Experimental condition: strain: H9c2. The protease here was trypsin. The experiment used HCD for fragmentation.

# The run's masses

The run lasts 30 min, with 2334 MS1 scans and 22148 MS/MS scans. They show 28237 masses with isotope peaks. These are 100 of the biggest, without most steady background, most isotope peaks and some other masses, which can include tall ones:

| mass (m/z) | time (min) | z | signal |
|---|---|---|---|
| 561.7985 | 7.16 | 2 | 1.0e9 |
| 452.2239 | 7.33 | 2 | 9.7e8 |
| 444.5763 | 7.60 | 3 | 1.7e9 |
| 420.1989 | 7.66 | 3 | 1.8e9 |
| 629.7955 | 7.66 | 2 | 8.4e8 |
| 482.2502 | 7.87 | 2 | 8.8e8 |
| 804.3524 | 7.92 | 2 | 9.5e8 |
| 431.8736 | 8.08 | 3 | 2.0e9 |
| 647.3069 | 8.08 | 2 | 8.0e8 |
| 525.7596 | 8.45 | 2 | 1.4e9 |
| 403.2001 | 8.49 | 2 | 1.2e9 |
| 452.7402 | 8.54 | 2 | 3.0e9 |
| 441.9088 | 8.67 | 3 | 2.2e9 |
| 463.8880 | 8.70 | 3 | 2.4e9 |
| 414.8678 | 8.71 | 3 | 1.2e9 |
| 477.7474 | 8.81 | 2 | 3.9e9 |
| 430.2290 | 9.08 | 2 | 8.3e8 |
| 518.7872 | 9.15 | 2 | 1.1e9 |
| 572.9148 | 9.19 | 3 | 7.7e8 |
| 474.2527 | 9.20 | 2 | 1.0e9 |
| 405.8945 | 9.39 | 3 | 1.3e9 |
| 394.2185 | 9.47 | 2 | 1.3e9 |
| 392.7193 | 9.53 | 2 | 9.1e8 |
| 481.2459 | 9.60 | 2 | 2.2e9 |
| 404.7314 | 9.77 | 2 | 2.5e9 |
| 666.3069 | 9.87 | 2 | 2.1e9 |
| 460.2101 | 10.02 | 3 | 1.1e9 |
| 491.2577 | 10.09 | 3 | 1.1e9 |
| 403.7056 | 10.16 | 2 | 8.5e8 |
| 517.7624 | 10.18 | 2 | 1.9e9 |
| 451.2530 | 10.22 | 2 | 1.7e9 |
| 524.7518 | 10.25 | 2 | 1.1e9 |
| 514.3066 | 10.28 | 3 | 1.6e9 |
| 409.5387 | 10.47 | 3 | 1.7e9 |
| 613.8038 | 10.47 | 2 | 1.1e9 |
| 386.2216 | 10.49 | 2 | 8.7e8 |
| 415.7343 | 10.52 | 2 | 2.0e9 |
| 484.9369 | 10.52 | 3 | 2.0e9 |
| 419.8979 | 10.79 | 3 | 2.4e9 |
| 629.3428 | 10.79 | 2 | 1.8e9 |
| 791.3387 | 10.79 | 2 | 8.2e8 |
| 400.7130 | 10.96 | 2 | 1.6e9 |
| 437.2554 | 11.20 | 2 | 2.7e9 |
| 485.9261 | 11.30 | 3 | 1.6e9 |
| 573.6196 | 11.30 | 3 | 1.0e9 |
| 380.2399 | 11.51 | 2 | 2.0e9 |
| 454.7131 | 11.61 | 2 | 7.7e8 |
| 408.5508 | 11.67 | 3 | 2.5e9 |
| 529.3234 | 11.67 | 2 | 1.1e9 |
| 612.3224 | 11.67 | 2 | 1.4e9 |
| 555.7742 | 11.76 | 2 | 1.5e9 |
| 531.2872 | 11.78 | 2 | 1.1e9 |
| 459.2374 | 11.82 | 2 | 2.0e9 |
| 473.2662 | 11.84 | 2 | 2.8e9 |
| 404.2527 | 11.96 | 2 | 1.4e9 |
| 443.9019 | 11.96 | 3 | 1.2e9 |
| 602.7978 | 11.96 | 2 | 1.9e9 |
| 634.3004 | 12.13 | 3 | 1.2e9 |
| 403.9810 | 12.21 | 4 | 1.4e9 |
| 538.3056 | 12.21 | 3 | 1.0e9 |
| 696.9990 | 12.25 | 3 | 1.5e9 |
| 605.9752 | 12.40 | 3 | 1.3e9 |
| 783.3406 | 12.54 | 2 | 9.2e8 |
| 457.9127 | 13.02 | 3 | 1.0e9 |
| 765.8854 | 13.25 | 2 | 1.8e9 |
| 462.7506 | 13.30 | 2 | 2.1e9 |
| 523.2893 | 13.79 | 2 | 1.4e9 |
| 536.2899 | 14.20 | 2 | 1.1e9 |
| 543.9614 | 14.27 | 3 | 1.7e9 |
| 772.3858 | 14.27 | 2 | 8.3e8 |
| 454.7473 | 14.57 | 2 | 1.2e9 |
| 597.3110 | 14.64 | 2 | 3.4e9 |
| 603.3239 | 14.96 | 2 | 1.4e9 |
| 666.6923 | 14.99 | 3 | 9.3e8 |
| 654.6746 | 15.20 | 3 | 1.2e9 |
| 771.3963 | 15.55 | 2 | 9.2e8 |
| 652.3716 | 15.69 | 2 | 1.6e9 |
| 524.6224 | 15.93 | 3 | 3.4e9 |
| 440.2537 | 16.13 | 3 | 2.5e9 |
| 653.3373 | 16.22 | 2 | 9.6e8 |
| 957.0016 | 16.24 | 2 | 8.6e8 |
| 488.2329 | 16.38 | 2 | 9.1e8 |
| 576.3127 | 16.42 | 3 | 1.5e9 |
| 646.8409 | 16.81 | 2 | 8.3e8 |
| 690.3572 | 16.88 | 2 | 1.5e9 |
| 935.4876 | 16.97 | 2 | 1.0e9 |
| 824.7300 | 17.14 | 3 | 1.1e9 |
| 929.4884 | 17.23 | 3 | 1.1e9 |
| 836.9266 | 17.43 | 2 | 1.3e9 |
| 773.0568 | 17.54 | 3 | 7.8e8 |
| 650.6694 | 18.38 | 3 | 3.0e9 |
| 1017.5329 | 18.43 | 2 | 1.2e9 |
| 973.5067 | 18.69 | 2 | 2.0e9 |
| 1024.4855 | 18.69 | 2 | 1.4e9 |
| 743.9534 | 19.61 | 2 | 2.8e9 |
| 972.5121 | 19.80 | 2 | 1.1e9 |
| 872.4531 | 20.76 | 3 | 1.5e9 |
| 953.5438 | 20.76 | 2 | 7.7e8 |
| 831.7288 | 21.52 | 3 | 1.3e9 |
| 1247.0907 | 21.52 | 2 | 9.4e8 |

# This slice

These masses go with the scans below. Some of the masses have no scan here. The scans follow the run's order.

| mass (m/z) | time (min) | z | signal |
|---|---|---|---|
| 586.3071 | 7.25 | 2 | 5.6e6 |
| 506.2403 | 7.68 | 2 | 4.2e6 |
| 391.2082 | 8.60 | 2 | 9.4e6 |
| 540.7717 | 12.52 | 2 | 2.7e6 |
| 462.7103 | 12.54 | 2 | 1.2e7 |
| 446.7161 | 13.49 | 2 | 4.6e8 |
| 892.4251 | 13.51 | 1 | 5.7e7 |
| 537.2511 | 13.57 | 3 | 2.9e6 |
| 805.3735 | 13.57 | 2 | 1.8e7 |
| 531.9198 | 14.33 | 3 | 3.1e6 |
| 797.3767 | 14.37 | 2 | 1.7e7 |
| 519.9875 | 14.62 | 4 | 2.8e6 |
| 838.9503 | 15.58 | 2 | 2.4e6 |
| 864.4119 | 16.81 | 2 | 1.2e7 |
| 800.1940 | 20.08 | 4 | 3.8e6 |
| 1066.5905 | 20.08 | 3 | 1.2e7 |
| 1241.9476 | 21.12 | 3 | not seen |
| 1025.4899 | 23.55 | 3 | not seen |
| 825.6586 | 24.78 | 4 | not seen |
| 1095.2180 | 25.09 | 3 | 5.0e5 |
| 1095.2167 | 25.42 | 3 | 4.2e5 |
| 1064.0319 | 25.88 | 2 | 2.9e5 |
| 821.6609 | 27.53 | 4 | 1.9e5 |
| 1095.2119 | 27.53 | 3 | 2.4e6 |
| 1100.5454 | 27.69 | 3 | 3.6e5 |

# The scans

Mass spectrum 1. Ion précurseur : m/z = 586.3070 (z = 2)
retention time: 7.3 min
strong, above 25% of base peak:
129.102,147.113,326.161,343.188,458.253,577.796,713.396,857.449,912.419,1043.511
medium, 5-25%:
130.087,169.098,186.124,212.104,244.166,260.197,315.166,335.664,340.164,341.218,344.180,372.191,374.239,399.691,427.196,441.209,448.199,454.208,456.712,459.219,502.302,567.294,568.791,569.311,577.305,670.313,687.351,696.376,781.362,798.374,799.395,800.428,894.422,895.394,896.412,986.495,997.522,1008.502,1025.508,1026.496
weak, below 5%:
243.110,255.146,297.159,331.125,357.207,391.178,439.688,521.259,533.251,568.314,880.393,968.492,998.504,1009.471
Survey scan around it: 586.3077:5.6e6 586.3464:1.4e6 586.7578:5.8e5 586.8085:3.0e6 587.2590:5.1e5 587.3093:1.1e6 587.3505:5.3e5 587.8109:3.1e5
Proposed peptide: GDKTGPGGGANLK - low; or GKDTPGGGGANLK - very low; or GDKTPGGGGANLK - very low
These differ by one swap of neighbours.
Ions assigned for the first candidate: y1 = 147.11; y2 = 260.20; y3 = 374.24; y5 = 502.30; y8 = 713.40; b5 = 459.22; b8 = 670.31; b8++ = 335.66; b10 = 798.37; b10++ = 399.69; b11 = 912.42; b11++ = 456.71; b12 = 1025.51; y1-H2O = 129.10; y1-NH3 = 130.09; y8-NH3 = 696.38; b5-H2O = 441.21; b10-NH3++ = 391.18; b11-NH3 = 895.39; b11-NH3++ = 448.20; p-H2O++ = 577.31; p-NH3++ = 577.80; internal-GPG = 212.10; internal-GAN = 243.11; internal-PGGGA = 340.16; internal-PGGGAN = 454.21

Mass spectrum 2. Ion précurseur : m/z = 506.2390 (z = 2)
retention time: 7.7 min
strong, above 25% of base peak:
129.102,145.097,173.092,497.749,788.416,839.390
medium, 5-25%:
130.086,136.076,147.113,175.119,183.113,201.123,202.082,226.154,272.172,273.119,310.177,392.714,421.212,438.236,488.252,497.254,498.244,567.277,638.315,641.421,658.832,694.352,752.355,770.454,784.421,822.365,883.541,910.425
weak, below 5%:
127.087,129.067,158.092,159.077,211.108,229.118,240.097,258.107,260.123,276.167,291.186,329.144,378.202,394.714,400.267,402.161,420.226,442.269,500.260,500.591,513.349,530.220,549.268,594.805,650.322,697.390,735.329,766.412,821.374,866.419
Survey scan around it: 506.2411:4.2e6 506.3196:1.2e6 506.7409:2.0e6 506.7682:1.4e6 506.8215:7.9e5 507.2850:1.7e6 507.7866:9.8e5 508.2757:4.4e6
Proposed peptide: TASNAEQYK - high
Ions assigned: y1 = 147.11; y2 = 310.18; y3 = 438.24; y4 = 567.28; y5 = 638.32; y6 = 752.36; y7 = 839.39; y8 = 910.43; b2 = 173.09; b3 = 260.12; y1-H2O = 129.10; y1-NH3 = 130.09; y3-H2O = 420.23; y3-NH3 = 421.21; y4-H2O = 549.27; y6-NH3 = 735.33; y7-H2O = 821.37; y7-NH3 = 822.37; a2 = 145.10; internal-AS = 159.08; internal-SN = 202.08; internal-EQ-H2O = 240.10; internal-EQ = 258.11; internal-ASN = 273.12; internal-AEQ = 329.14; internal-SNAE = 402.16; immonium Y = 136.08

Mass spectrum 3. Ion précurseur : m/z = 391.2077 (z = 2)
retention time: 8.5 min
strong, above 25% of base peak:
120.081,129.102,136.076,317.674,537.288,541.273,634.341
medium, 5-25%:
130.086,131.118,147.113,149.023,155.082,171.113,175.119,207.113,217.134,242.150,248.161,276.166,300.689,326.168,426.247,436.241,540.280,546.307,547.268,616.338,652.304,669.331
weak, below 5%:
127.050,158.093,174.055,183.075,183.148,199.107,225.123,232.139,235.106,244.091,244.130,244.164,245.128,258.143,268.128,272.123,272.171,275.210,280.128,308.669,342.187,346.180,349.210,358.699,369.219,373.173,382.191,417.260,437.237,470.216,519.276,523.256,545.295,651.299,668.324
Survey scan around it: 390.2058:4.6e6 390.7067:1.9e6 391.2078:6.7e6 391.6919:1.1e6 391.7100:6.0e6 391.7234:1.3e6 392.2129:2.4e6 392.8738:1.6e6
Proposed peptide: FPTSTTK - high
Ions assigned: y1 = 147.11; y2 = 248.16; y3 = 349.21; y4 = 436.24; y5 = 537.29; y6 = 634.34; y6++ = 317.67; b2 = 245.13; b3 = 346.18; y1-H2O = 129.10; y1-NH3 = 130.09; y5-H2O = 519.28; y6-H2O++ = 308.67; a2 = 217.13; internal-PT-CO = 171.11; internal-PT = 199.11; immonium F = 120.08

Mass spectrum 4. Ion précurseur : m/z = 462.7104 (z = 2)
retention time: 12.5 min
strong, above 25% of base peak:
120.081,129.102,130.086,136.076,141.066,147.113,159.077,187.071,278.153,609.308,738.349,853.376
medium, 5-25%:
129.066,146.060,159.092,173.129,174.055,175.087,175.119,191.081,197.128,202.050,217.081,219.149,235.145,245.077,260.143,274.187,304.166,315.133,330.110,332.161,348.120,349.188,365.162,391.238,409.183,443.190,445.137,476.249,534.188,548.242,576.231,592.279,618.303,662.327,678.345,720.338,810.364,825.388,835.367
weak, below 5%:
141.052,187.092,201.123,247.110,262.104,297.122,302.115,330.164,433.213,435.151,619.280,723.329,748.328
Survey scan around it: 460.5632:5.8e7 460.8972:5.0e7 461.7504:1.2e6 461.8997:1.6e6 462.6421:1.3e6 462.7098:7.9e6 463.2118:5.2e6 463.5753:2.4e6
Proposed peptide: ADEW(+31.99)LMK - fairly high
Ions assigned: y1 = 147.11; y2 = 278.15; y3 = 391.24; y4 = 609.31; y5 = 738.35; y6 = 853.38; b2 = 187.07; b4 = 534.19; y1-H2O = 129.10; y1-NH3 = 130.09; y2-H2O = 260.14; y4-NH3 = 592.28; y5-H2O = 720.34; y6-H2O = 835.37; a2 = 159.08; internal-DE-CO = 217.08; internal-DE = 245.08; internal-W(+31.99)L-CO = 304.17; internal-EW(+31.99)-H2O = 330.11; internal-W(+31.99)L = 332.16; internal-EW(+31.99) = 348.12; internal-DEW(+31.99)L = 576.23; immonium W = 159.09

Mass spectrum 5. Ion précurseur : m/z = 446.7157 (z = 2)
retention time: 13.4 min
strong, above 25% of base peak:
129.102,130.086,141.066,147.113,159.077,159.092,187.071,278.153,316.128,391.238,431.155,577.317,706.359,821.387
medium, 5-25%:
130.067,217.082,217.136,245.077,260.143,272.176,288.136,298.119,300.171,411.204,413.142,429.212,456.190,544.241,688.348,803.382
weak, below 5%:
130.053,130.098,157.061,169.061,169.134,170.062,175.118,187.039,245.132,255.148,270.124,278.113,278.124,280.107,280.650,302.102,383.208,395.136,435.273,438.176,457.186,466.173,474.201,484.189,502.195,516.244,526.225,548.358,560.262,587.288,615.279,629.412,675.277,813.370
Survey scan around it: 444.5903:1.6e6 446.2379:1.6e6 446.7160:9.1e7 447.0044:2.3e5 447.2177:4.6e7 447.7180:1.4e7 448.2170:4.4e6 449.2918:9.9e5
Against scan 4, the neutral mass is about 31.99 Da lighter. The peaks in common include scan 4's b2, y1, y2 and y3. Shifted by that mass: that scan's b4 to 502.20, y4 to 577.32, y5 to 706.36, y6 to 821.39.
Proposed peptide: ADEWLMK - high
Ions assigned: y1 = 147.11; y2 = 278.15; y3 = 391.24; y4 = 577.32; y5 = 706.36; y6 = 821.39; b2 = 187.07; b4 = 502.20; b5 = 615.28; y1-H2O = 129.10; y1-NH3 = 130.09; y2-H2O = 260.14; y4-NH3++ = 280.65; y5-H2O = 688.35; y6-H2O = 803.38; b2-H2O = 169.06; a2 = 159.08; a4 = 474.20; internal-DE-CO = 217.08; internal-LM-CO = 217.14; internal-DE = 245.08; internal-LM = 245.13; internal-WL-CO = 272.18; internal-EW-CO = 288.14; internal-EW-H2O = 298.12; internal-WL = 300.17; internal-EW = 316.13; internal-EWL-H2O = 411.20; internal-EWL = 429.21; internal-DEW = 431.16; internal-DEWL = 544.24; immonium W = 159.09

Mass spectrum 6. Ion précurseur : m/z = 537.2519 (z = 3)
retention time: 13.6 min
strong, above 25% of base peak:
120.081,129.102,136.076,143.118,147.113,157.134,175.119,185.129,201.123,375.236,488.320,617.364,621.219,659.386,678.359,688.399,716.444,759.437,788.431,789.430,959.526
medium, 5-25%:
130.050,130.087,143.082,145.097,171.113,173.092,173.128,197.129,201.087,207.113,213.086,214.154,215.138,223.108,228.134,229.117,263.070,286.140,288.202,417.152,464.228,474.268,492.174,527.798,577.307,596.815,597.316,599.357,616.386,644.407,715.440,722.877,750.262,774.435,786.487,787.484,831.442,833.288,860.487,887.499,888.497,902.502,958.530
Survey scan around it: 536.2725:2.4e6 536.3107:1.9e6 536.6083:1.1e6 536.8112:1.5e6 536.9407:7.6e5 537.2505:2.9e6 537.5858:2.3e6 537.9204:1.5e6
Proposed peptide: M(+15.99)DTQEETAAELSLR - high
Ions assigned: y1 = 175.12; y2 = 288.20; y3 = 375.24; y4 = 488.32; y5 = 617.36; y6 = 688.40; y7 = 759.44; y8 = 860.49; b2 = 263.07; b4 = 492.17; b5 = 621.22; b6 = 750.26; y5-H2O = 599.36

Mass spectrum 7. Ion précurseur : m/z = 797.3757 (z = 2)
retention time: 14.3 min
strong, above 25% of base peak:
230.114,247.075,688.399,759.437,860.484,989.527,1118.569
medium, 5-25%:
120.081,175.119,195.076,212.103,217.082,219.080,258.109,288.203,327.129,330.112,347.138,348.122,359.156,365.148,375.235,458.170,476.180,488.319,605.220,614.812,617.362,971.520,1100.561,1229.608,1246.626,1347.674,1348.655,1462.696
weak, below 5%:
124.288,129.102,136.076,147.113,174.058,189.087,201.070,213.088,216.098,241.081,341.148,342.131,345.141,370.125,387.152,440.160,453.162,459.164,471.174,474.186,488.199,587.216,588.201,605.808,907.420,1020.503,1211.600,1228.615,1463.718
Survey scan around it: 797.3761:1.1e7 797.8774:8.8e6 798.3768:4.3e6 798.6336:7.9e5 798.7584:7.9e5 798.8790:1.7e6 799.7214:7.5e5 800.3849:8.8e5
Relative to scan 6, this peptide measures about 16.00 Da lighter. Recurring here: that scan's y1, y2, y3, y4, y5, y6, y7 and y8. Moved by the same mass: that scan's b2 to 247.08, b4 to 476.18, b5 to 605.22.
Proposed peptide: MDTQEETAAELSLR - high
Ions assigned: y1 = 175.12; y2 = 288.20; y3 = 375.24; y4 = 488.32; y5 = 617.36; y6 = 688.40; y7 = 759.44; y8 = 860.48; y9 = 989.53; y10 = 1118.57; y11 = 1246.63; y12 = 1347.67; y13 = 1462.70; b2 = 247.08; b3 = 348.12; b4 = 476.18; b5 = 605.22; y9-H2O = 971.52; y10-H2O = 1100.56; y11-H2O = 1228.62; y11-NH3 = 1229.61; y11-H2O++ = 614.81; b3-H2O = 330.11; b4-H2O = 458.17; b5-H2O = 587.22; b5-NH3 = 588.20; a2 = 219.08; internal-DT-CO = 189.09; internal-TQ-H2O = 212.10; internal-DT = 217.08; internal-TQ = 230.11; internal-QE = 258.11; internal-DTQ-H2O = 327.13; internal-TQE-H2O = 341.15; internal-DTQ = 345.14; internal-TQE = 359.16; internal-QEE = 387.15; internal-DTQE = 474.19; internal-TQEE = 488.20

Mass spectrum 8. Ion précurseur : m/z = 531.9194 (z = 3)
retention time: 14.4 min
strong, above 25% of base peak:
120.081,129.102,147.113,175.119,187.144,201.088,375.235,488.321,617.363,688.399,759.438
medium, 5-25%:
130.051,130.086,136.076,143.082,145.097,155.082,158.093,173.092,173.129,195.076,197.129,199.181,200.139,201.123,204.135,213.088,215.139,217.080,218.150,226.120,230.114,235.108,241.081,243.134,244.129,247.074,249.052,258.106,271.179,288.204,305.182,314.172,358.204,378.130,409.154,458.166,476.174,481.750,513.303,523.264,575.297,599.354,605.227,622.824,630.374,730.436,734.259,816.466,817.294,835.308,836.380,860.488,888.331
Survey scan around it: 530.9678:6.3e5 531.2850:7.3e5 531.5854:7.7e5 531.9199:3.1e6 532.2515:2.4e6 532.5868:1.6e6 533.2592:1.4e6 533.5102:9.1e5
Same neutral mass as scan 7, at another charge and at about the same time. The peaks in common include scan 7's y1, y2, y3, y4, y5, y6, y7 and y8.
Proposed peptide: MDTQEETAAELSLR - high
Ions assigned: y1 = 175.12; y2 = 288.20; y3 = 375.24; y4 = 488.32; y5 = 617.36; y6 = 688.40; y7 = 759.44; y8 = 860.49; b2 = 247.07; b4 = 476.17; b5 = 605.23; b6 = 734.26; b7 = 835.31; y1-NH3 = 158.09; y2-NH3 = 271.18; y3-NH3 = 358.20; y5-H2O = 599.35; b4-H2O = 458.17; b7-H2O = 817.29; b8-H2O = 888.33; internal-AA = 143.08; internal-TA-CO = 145.10; internal-TA-H2O = 155.08; internal-TA = 173.09; internal-LS-CO = 173.13; internal-AE = 201.09; internal-LS = 201.12; internal-EL-CO = 215.14; internal-DT = 217.08; internal-TAA-H2O = 226.12; internal-TQ = 230.11; internal-EL = 243.13; internal-TAA = 244.13; internal-AEL = 314.17

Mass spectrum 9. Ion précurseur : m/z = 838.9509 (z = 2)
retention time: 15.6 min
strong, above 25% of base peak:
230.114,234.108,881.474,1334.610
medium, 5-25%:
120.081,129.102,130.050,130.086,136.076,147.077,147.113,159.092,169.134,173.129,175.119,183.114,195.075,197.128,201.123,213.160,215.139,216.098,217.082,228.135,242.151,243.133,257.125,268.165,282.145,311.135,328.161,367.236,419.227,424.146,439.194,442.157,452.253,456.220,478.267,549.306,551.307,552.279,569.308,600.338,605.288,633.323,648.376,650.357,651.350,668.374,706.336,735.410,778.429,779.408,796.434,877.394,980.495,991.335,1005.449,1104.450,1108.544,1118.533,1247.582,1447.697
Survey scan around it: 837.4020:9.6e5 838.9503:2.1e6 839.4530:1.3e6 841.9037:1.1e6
Proposed peptide: QAQQIVQPPSPVAVSQ - high
Ions assigned: y1 = 147.08; y2 = 234.11; y6 = 600.34; y9 = 881.47; b3 = 328.16; b4 = 456.22; b5 = 569.31; b6 = 668.37; b7 = 796.43; y1-NH3 = 130.05; y2-H2O = 216.10; y2-NH3 = 217.08; b3-NH3 = 311.14; b4-NH3 = 439.19; b5-NH3 = 552.28; b6-H2O = 650.36; b6-NH3 = 651.35; b7-H2O = 778.43; b7-NH3 = 779.41; internal-PV-CO = 169.13; internal-PV = 197.13; internal-IV = 213.16; internal-VQ = 228.14; internal-QI = 242.15; internal-QQ = 257.13; internal-PVA = 268.17; internal-PPS = 282.15; internal-PVAV = 367.24; internal-PSPVA = 452.25; internal-PPSPV = 478.27; internal-PPSPVA = 549.31

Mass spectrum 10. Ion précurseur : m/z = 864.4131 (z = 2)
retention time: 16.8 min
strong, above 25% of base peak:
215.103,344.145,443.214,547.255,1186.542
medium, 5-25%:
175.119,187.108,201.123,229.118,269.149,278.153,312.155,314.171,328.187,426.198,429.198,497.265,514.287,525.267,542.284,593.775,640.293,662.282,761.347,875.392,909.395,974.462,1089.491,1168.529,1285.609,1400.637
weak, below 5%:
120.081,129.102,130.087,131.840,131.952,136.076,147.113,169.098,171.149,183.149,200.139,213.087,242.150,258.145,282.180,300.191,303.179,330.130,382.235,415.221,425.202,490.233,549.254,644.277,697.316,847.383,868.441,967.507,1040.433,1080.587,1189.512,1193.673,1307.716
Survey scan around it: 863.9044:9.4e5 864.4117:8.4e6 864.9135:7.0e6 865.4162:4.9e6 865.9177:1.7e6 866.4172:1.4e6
Proposed peptide: VDIDVPDVNVDGPDMK - high
Ions assigned: y1 = 147.11; y2 = 278.15; y4 = 490.23; y5 = 547.26; y6 = 662.28; y7 = 761.35; y8 = 875.39; y9 = 974.46; y10 = 1089.49; y11 = 1186.54; y11++ = 593.78; y12 = 1285.61; y13 = 1400.64; b2 = 215.10; b3 = 328.19; b4 = 443.21; b5 = 542.28; y1-H2O = 129.10; y1-NH3 = 130.09; y6-H2O = 644.28; y8-H2O++ = 429.20; y11-H2O = 1168.53; b4-H2O = 425.20; a2 = 187.11; a3 = 300.19; a4 = 415.22; a5 = 514.29; internal-DI-CO = 201.12; internal-PD = 213.09; internal-DI = 229.12; internal-DVP = 312.16; internal-DID = 344.15; internal-PDVN = 426.20; internal-PDVNV = 525.27; internal-PDVNVD = 640.29

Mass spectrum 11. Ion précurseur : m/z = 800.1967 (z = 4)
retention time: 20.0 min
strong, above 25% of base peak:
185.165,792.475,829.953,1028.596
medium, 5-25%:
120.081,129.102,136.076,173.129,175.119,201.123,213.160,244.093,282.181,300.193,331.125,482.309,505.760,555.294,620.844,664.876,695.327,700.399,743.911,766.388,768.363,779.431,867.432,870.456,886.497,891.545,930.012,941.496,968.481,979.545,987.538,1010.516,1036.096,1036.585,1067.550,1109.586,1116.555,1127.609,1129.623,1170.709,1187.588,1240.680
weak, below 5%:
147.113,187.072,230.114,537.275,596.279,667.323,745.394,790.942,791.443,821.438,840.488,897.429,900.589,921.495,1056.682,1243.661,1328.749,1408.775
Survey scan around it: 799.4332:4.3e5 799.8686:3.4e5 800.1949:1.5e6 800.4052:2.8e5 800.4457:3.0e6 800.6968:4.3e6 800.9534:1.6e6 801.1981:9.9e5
Proposed peptide: VLSSSGPLEASVLVSITASASNVHVPGGVPPIR - high
Ions assigned: y1 = 175.12; y4 = 482.31; y8 = 792.48; y9 = 891.55; y10 = 1028.60; y13 = 1328.75; y13++ = 664.88; y14++ = 700.40; y15++ = 743.91; y16++ = 779.43; y17++ = 829.95; y18++ = 886.50; y19++ = 930.01; y20++ = 979.55; y21++ = 1036.10; b2 = 213.16; b3 = 300.19; b9 = 870.46; b10 = 941.50; b13 = 1240.68; y17-NH3++ = 821.44; y19-NH3++ = 921.50; b3-H2O = 282.18; b11-H2O = 1010.52; b12-H2O = 1109.59; b15-H2O = 1408.78; b26-NH3++ = 1243.66; a2 = 185.17; internal-LS-CO = 173.13; internal-LS = 201.12; internal-ASA = 230.11

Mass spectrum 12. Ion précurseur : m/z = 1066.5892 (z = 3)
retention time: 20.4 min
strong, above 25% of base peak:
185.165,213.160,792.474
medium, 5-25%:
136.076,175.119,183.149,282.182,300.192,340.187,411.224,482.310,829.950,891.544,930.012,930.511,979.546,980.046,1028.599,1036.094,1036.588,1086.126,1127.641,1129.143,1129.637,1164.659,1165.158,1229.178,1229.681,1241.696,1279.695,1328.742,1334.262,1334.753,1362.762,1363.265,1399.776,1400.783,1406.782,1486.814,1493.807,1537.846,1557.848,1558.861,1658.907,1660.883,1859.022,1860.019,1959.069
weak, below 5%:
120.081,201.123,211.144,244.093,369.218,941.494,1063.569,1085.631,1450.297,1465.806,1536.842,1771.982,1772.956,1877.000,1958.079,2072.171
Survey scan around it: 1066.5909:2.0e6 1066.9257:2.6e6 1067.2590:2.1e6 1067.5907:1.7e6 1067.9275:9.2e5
The same neutral mass as scan 11, in a different charge state and at about the same time. Shared peaks include that scan's y8, y9, y10, y13, y17++, y19++, y20++ and y21++.
Proposed peptide: VLSSSGPLEASVLVSITASASNVHVPGGVPPIR - high
Ions assigned: y1 = 175.12; y4 = 482.31; y8 = 792.47; y9 = 891.54; y10 = 1028.60; y12 = 1241.70; y13 = 1328.74; y14 = 1399.78; y15 = 1486.81; y16 = 1557.85; y17 = 1658.91; y17++ = 829.95; y18 = 1771.98; y19 = 1859.02; y19++ = 930.01; y20 = 1958.08; y20++ = 979.55; y21++ = 1036.09; y22++ = 1085.63; y23++ = 1129.14; y24++ = 1164.66; y25++ = 1229.18; y27++ = 1334.26; y28++ = 1362.76; b2 = 213.16; b3 = 300.19; b10 = 941.49; b3-H2O = 282.18; b4-H2O = 369.22; a2 = 185.17; internal-PL-CO = 183.15; internal-LS = 201.12; internal-PL = 211.14; internal-PLE = 340.19; internal-PLEA = 411.22; y19++ M+1 = 930.51; y20++ M+1 = 980.05; y21++ M+1 = 1036.59; y22++ M+1 = 1086.13; y23++ M+1 = 1129.64; y24++ M+1 = 1165.16; y25++ M+1 = 1229.68; y27++ M+1 = 1334.75; y28++ M+1 = 1363.27; y14 M+1 = 1400.78; y16 M+1 = 1558.86; y19 M+1 = 1860.02; y20 M+1 = 1959.07

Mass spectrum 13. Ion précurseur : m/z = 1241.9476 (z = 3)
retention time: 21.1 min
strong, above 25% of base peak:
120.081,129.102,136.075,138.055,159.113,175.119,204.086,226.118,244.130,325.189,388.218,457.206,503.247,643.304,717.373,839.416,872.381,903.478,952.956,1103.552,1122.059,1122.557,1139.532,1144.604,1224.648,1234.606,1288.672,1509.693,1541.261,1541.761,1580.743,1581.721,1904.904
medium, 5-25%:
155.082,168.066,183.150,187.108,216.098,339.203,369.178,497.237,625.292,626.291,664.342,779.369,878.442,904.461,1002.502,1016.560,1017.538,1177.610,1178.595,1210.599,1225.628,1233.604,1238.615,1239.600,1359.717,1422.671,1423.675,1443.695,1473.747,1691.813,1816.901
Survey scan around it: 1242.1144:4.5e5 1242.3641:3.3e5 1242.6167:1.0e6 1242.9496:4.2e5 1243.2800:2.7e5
Proposed peptide: SVGVGNEPVGELPEESPQPRVASGM(+15.99)VTGLDHYIER at M+2 - low; or SVGVGNEPVGELP(+15.99)EESPQPRVASGMVTGLDHYIER at M+2 - very low; or SVGVGNEPVGELPEESP(+15.99)QPRVASGMVTGLDHYIER at M+2 - very low; or SVGVGNEPVGELPEESPQP(+15.99)RVASGMVTGLDHYIER at M+2 - very low
The site of the modification is ambiguous.
Ions assigned for the first candidate: y1 = 175.12; y5 = 717.37; y8 = 1002.50; y9 = 1103.55; b2 = 187.11; b3 = 244.13; b7 = 643.30; b9 = 839.42; b16 = 1580.74; b3-H2O = 226.12; b4-H2O = 325.19; b6-NH3 = 497.24; b7-H2O = 625.29; b10-H2O = 878.44; a2 = 159.11; internal-ASG = 216.10; immonium Y = 136.08; b7-H2O M+1 = 626.29

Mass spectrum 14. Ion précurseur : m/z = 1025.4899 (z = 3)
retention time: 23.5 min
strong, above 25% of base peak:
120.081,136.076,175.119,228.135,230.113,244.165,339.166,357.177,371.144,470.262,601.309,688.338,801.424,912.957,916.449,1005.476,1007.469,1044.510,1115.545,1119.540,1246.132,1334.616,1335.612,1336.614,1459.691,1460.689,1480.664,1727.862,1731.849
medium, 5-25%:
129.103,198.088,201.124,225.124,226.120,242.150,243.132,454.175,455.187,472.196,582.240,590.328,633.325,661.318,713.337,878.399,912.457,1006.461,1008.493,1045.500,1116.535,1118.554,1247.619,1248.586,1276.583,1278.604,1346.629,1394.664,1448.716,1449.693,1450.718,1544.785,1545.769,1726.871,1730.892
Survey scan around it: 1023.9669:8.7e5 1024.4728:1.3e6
Proposed peptide: VQLETTAFDIQ(+0.98)SFISDYAQDLSPNQSR - fairly high; or VQLETTAFDIQSFISDYAQDLSPNQSR at M+1 - very low
A deamidated peptide is hard to tell from a heavier isotope of the unmodified one.
Ions assigned for the first candidate: y1 = 175.12; y5 = 601.31; y6 = 688.34; y7 = 801.42; y8 = 916.45; y9 = 1044.51; y10 = 1115.55; y11 = 1278.60; y13 = 1480.66; b2 = 228.14; b4 = 470.26; b11 = 1247.62; internal-QDL = 357.18; immonium F = 120.08; immonium Y = 136.08

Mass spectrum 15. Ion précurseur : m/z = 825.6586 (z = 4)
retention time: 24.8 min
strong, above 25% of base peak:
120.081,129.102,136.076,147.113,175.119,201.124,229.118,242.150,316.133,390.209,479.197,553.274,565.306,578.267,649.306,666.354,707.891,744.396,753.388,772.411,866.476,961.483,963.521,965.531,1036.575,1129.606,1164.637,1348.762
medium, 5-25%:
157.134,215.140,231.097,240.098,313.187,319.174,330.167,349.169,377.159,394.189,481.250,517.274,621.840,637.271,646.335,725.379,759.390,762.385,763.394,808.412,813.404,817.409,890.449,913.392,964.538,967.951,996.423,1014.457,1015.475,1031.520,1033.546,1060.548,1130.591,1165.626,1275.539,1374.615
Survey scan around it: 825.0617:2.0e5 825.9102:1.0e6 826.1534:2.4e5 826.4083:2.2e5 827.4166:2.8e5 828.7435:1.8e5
Proposed peptide: MTQIM(+31.99)FETFNVPAM(+15.99)YVAIQAVLSLYASGR - low; or M(+31.99)TQIMFETFNVPAM(+15.99)YVAIQAVLSLYASGR - low; or M(+31.99)TQIMFETFNVP(+15.99)AMYVAIQAVLSLYASGR - very low
The site of the modification is ambiguous.
Ions assigned for the first candidate: y1 = 175.12; y3 = 319.17; y4 = 390.21; y5 = 553.27; y6 = 666.35; y7 = 753.39; y8 = 866.48; y9 = 965.53; y10 = 1036.58; y11 = 1164.64; y13 = 1348.76; y18++ = 963.52; b5 = 637.27; b7 = 913.39; b10 = 1275.54; b11 = 1374.62; b8-H2O = 996.42; internal-AIQ = 313.19; internal-PAM(+15.99) = 316.13; internal-PAM(+15.99)Y = 479.20; internal-PAM(+15.99)YV = 578.27; internal-PAM(+15.99)YVA = 649.31; immonium F = 120.08; immonium Y = 136.08

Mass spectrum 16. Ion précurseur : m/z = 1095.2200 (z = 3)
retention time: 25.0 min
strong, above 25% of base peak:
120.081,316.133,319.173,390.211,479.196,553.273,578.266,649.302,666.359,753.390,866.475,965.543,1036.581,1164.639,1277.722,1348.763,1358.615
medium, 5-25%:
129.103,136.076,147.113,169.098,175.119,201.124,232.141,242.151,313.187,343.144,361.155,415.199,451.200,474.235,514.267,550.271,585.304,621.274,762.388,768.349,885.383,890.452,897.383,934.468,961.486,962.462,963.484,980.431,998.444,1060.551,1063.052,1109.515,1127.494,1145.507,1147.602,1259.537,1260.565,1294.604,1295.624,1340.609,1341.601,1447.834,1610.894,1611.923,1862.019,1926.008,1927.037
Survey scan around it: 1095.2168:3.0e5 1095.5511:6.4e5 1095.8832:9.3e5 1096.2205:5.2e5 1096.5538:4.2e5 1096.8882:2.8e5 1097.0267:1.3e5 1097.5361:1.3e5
Proposed peptide: MTQIM(+15.99)FETFNVPAM(+15.99)YVAIQAVLSLYASGR - fairly high
Ions assigned: y1 = 175.12; y2 = 232.14; y3 = 319.17; y4 = 390.21; y5 = 553.27; y6 = 666.36; y7 = 753.39; y8 = 866.48; y9 = 965.54; y10 = 1036.58; y11 = 1164.64; y12 = 1277.72; y13 = 1348.76; y14 = 1447.83; y15 = 1610.89; y18 = 1926.01; b3 = 361.16; b4 = 474.24; b5 = 621.27; b6 = 768.35; b7 = 897.38; b9 = 1145.51; b10 = 1259.54; b11 = 1358.62; y11-NH3 = 1147.60; y18-CH4SO = 1862.02; b3-H2O = 343.14; b8-H2O = 980.43; b9-H2O = 1127.49; b11-H2O = 1340.61; internal-PA = 169.10; internal-LS = 201.12; internal-QI = 242.15; internal-AIQ = 313.19; internal-PAM(+15.99) = 316.13; internal-VPAM(+15.99) = 415.20; internal-PAM(+15.99)Y = 479.20; internal-PAM(+15.99)YV = 578.27; internal-PAM(+15.99)YVA = 649.30; immonium F = 120.08; immonium Y = 136.08

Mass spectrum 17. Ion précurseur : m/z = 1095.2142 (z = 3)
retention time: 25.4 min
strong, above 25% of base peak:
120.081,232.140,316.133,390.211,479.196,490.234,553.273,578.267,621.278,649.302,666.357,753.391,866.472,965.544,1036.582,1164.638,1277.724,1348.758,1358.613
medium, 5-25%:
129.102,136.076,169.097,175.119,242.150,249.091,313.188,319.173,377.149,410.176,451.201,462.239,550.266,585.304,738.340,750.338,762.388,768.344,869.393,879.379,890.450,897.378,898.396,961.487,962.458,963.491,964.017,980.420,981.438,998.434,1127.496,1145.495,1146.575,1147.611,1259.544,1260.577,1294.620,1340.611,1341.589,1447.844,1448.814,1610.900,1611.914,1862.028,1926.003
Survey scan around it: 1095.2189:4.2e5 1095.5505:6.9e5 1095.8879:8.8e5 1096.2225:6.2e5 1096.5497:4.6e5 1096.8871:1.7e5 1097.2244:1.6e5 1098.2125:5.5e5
The same precursor as scan 16 and at about the same time. A modification may sit on another residue here, which would move the fragments between the two sites. Recurring here: that scan's y8, y9, y10, y11, y12, y13, y15 and y18.
Proposed peptide: M(+15.99)TQIMFETFNVPAM(+15.99)YVAIQAVLSLYASGR - high
Ions assigned: y1 = 175.12; y2 = 232.14; y3 = 319.17; y4 = 390.21; y5 = 553.27; y6 = 666.36; y7 = 753.39; y8 = 866.47; y9 = 965.54; y10 = 1036.58; y11 = 1164.64; y12 = 1277.72; y13 = 1348.76; y15 = 1610.90; y18 = 1926.00; b2 = 249.09; b3 = 377.15; b4 = 490.23; b5 = 621.28; b6 = 768.34; b7 = 897.38; b8 = 998.43; b9 = 1145.50; b10 = 1259.54; b11 = 1358.61; y11-NH3 = 1147.61; y18-CH4SO = 1862.03; b6-H2O = 750.34; b7-H2O = 879.38; b8-H2O = 980.42; b9-H2O = 1127.50; b11-CH4SO = 1294.62; b11-H2O = 1340.61; b11-NH3 = 1341.59; a4 = 462.24; a7 = 869.39; internal-PA = 169.10; internal-QI = 242.15; internal-AIQ = 313.19; internal-PAM(+15.99) = 316.13; internal-M(+15.99)YV = 410.18; internal-PAM(+15.99)Y = 479.20; internal-PAM(+15.99)YV = 578.27; internal-PAM(+15.99)YVA = 649.30; immonium F = 120.08; immonium Y = 136.08; y15 M+1 = 1611.91

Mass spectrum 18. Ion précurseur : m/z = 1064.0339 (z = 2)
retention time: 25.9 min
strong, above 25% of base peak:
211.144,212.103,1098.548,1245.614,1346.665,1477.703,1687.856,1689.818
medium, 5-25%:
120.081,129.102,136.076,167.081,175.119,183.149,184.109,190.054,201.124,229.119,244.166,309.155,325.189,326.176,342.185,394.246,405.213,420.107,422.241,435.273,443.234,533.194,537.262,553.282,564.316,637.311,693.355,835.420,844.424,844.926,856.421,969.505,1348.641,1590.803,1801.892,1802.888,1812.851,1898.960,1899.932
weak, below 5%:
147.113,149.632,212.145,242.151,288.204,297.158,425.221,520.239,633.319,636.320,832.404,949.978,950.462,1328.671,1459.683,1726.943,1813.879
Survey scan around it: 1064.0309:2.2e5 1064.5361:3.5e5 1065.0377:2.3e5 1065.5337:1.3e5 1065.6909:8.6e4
Proposed peptide: DLPNPLMTFELYEEFLR - high
Ions assigned: y1 = 175.12; y2 = 288.20; y3 = 435.27; y4 = 564.32; y5 = 693.36; y6 = 856.42; y7 = 969.51; y8 = 1098.55; y9 = 1245.61; y10 = 1346.67; y11 = 1477.70; y12 = 1590.80; y13 = 1687.86; y13++ = 844.42; y14 = 1801.89; y15 = 1898.96; y15++ = 949.98; b2 = 229.12; b3 = 326.18; b5 = 537.26; y10-H2O = 1328.67; y11-H2O = 1459.68; y13-H2O++ = 835.42; b5-NH3 = 520.24; b6-NH3 = 633.32; a2 = 201.12; internal-LP-CO = 183.15; internal-PN-CO = 184.11; internal-LP = 211.14; internal-PN = 212.10; internal-PNP = 309.16; internal-LPN = 325.19; internal-PLM = 342.19; internal-LPNP = 422.24; internal-PLMT = 443.23; internal-PNPLM = 553.28; immonium F = 120.08; immonium Y = 136.08; internal-LP M+1 = 212.15; y13++ M+1 = 844.93; y14 M+1 = 1802.89

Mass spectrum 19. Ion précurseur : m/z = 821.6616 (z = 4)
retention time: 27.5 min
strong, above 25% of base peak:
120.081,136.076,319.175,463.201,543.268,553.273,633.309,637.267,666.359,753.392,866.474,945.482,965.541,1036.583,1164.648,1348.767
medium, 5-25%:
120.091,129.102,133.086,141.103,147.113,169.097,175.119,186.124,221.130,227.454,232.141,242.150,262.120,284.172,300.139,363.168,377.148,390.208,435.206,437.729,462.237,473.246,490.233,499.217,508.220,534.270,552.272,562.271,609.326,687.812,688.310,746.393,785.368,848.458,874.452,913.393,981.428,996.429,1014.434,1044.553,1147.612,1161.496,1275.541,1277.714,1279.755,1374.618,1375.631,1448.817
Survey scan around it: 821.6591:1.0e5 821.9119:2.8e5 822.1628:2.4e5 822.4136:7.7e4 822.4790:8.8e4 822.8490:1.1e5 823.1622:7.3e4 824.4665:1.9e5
Same neutral mass as scan 17, at another charge, but 2 min later. A modification may sit on another residue here, which would move the fragments between the two sites. The peaks in common include scan 17's y6, y7, y8, y9, y10, y11, y12 and y13.
Proposed peptide: M(+15.99)TQIM(+15.99)FETFNVPAMYVAIQAVLSLYASGR - high
Ions assigned: y1 = 175.12; y2 = 232.14; y3 = 319.18; y4 = 390.21; y5 = 553.27; y6 = 666.36; y7 = 753.39; y8 = 866.47; y9 = 965.54; y10 = 1036.58; y11 = 1164.65; y12 = 1277.71; y13 = 1348.77; b3 = 377.15; b4 = 490.23; b5 = 637.27; b7 = 913.39; b8 = 1014.43; b9 = 1161.50; b10 = 1275.54; b11 = 1374.62; y8-H2O = 848.46; y11-NH3 = 1147.61; b8-H2O = 996.43; a4 = 462.24; internal-PA-CO = 141.10; internal-PA = 169.10; internal-QI = 242.15; internal-FN = 262.12; internal-PAM = 300.14; internal-TFN = 363.17; internal-PAMY = 463.20; internal-PAMYV = 562.27; internal-PAMYVA = 633.31; immonium F = 120.08; immonium Y = 136.08; b11 M+1 = 1375.63

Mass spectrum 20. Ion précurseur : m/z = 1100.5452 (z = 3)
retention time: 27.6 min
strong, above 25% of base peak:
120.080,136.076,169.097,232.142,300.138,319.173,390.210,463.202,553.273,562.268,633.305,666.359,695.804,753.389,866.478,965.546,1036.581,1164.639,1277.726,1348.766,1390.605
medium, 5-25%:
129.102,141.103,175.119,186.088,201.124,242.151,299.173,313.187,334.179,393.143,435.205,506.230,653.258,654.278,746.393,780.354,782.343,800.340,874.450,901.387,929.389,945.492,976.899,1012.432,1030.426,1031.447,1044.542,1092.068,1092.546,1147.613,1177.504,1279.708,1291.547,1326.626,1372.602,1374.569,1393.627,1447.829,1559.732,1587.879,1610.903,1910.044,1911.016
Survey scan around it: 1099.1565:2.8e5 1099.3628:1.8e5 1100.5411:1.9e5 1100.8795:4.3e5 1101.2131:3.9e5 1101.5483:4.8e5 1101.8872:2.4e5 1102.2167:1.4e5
Against scan 16, this peptide measures about 15.98 Da heavier. The peaks in common include scan 16's y8, y9, y10, y11, y12, y13, y14 and y15.
Proposed peptide: M(+31.99)TQIM(+15.99)FETFNVPAMYVAIQAVLSLYASGR - fairly high
Ions assigned: y1 = 175.12; y2 = 232.14; y3 = 319.17; y4 = 390.21; y5 = 553.27; y6 = 666.36; y7 = 753.39; y8 = 866.48; y9 = 965.55; y10 = 1036.58; y11 = 1164.64; y12 = 1277.73; y13 = 1348.77; y14 = 1447.83; y15 = 1610.90; y18 = 1910.04; b3 = 393.14; b4 = 506.23; b5 = 653.26; b6 = 800.34; b7 = 929.39; b8 = 1030.43; b9 = 1177.50; b10 = 1291.55; b11 = 1390.61; y11-NH3 = 1147.61; b11-H2O = 1372.60; a7 = 901.39; internal-PA-CO = 141.10; internal-PA = 169.10; internal-LS = 201.12; internal-QI = 242.15; internal-QAV = 299.17; internal-PAM = 300.14; internal-AIQ = 313.19; internal-YVA = 334.18; internal-PAMY = 463.20; internal-PAMYV = 562.27; internal-PAMYVA = 633.31; immonium F = 120.08; immonium Y = 136.08

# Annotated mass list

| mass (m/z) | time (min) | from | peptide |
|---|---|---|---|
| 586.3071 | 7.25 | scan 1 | GDKTGPGGGANLK (uncertain) |
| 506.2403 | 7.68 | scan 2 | TASNAEQYK |
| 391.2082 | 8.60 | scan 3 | FPTSTTK |
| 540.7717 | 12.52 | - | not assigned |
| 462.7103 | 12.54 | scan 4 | ADEW(+31.99)LMK |
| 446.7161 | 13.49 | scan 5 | ADEWLMK |
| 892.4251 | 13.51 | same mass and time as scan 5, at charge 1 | ADEWLMK |
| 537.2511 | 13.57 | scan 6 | M(+15.99)DTQEETAAELSLR |
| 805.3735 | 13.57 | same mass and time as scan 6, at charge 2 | M(+15.99)DTQEETAAELSLR |
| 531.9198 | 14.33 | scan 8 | MDTQEETAAELSLR |
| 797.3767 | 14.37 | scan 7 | MDTQEETAAELSLR |
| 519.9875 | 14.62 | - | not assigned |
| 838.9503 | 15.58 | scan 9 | QAQQIVQPPSPVAVSQ |
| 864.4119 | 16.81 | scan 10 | VDIDVPDVNVDGPDMK |
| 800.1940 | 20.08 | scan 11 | VLSSSGPLEASVLVSITASASNVHVPGGVPPIR |
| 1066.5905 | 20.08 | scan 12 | VLSSSGPLEASVLVSITASASNVHVPGGVPPIR |
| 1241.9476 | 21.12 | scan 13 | SVGVGNEPVGELPEESPQPRVASGM(+15.99)VTGLDHYIER at M+2 (site uncertain) |
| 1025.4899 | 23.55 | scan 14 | VQLETTAFDIQ(+0.98)SFISDYAQDLSPNQSR |
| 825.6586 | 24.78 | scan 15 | MTQIM(+31.99)FETFNVPAM(+15.99)YVAIQAVLSLYASGR (site uncertain) |
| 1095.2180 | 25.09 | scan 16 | MTQIM(+15.99)FETFNVPAM(+15.99)YVAIQAVLSLYASGR |
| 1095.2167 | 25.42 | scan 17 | M(+15.99)TQIMFETFNVPAM(+15.99)YVAIQAVLSLYASGR |
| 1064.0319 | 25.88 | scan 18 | DLPNPLMTFELYEEFLR |
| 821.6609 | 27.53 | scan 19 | M(+15.99)TQIM(+15.99)FETFNVPAMYVAIQAVLSLYASGR |
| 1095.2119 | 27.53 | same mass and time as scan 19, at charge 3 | M(+15.99)TQIM(+15.99)FETFNVPAMYVAIQAVLSLYASGR |
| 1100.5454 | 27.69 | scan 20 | M(+31.99)TQIM(+15.99)FETFNVPAMYVAIQAVLSLYASGR |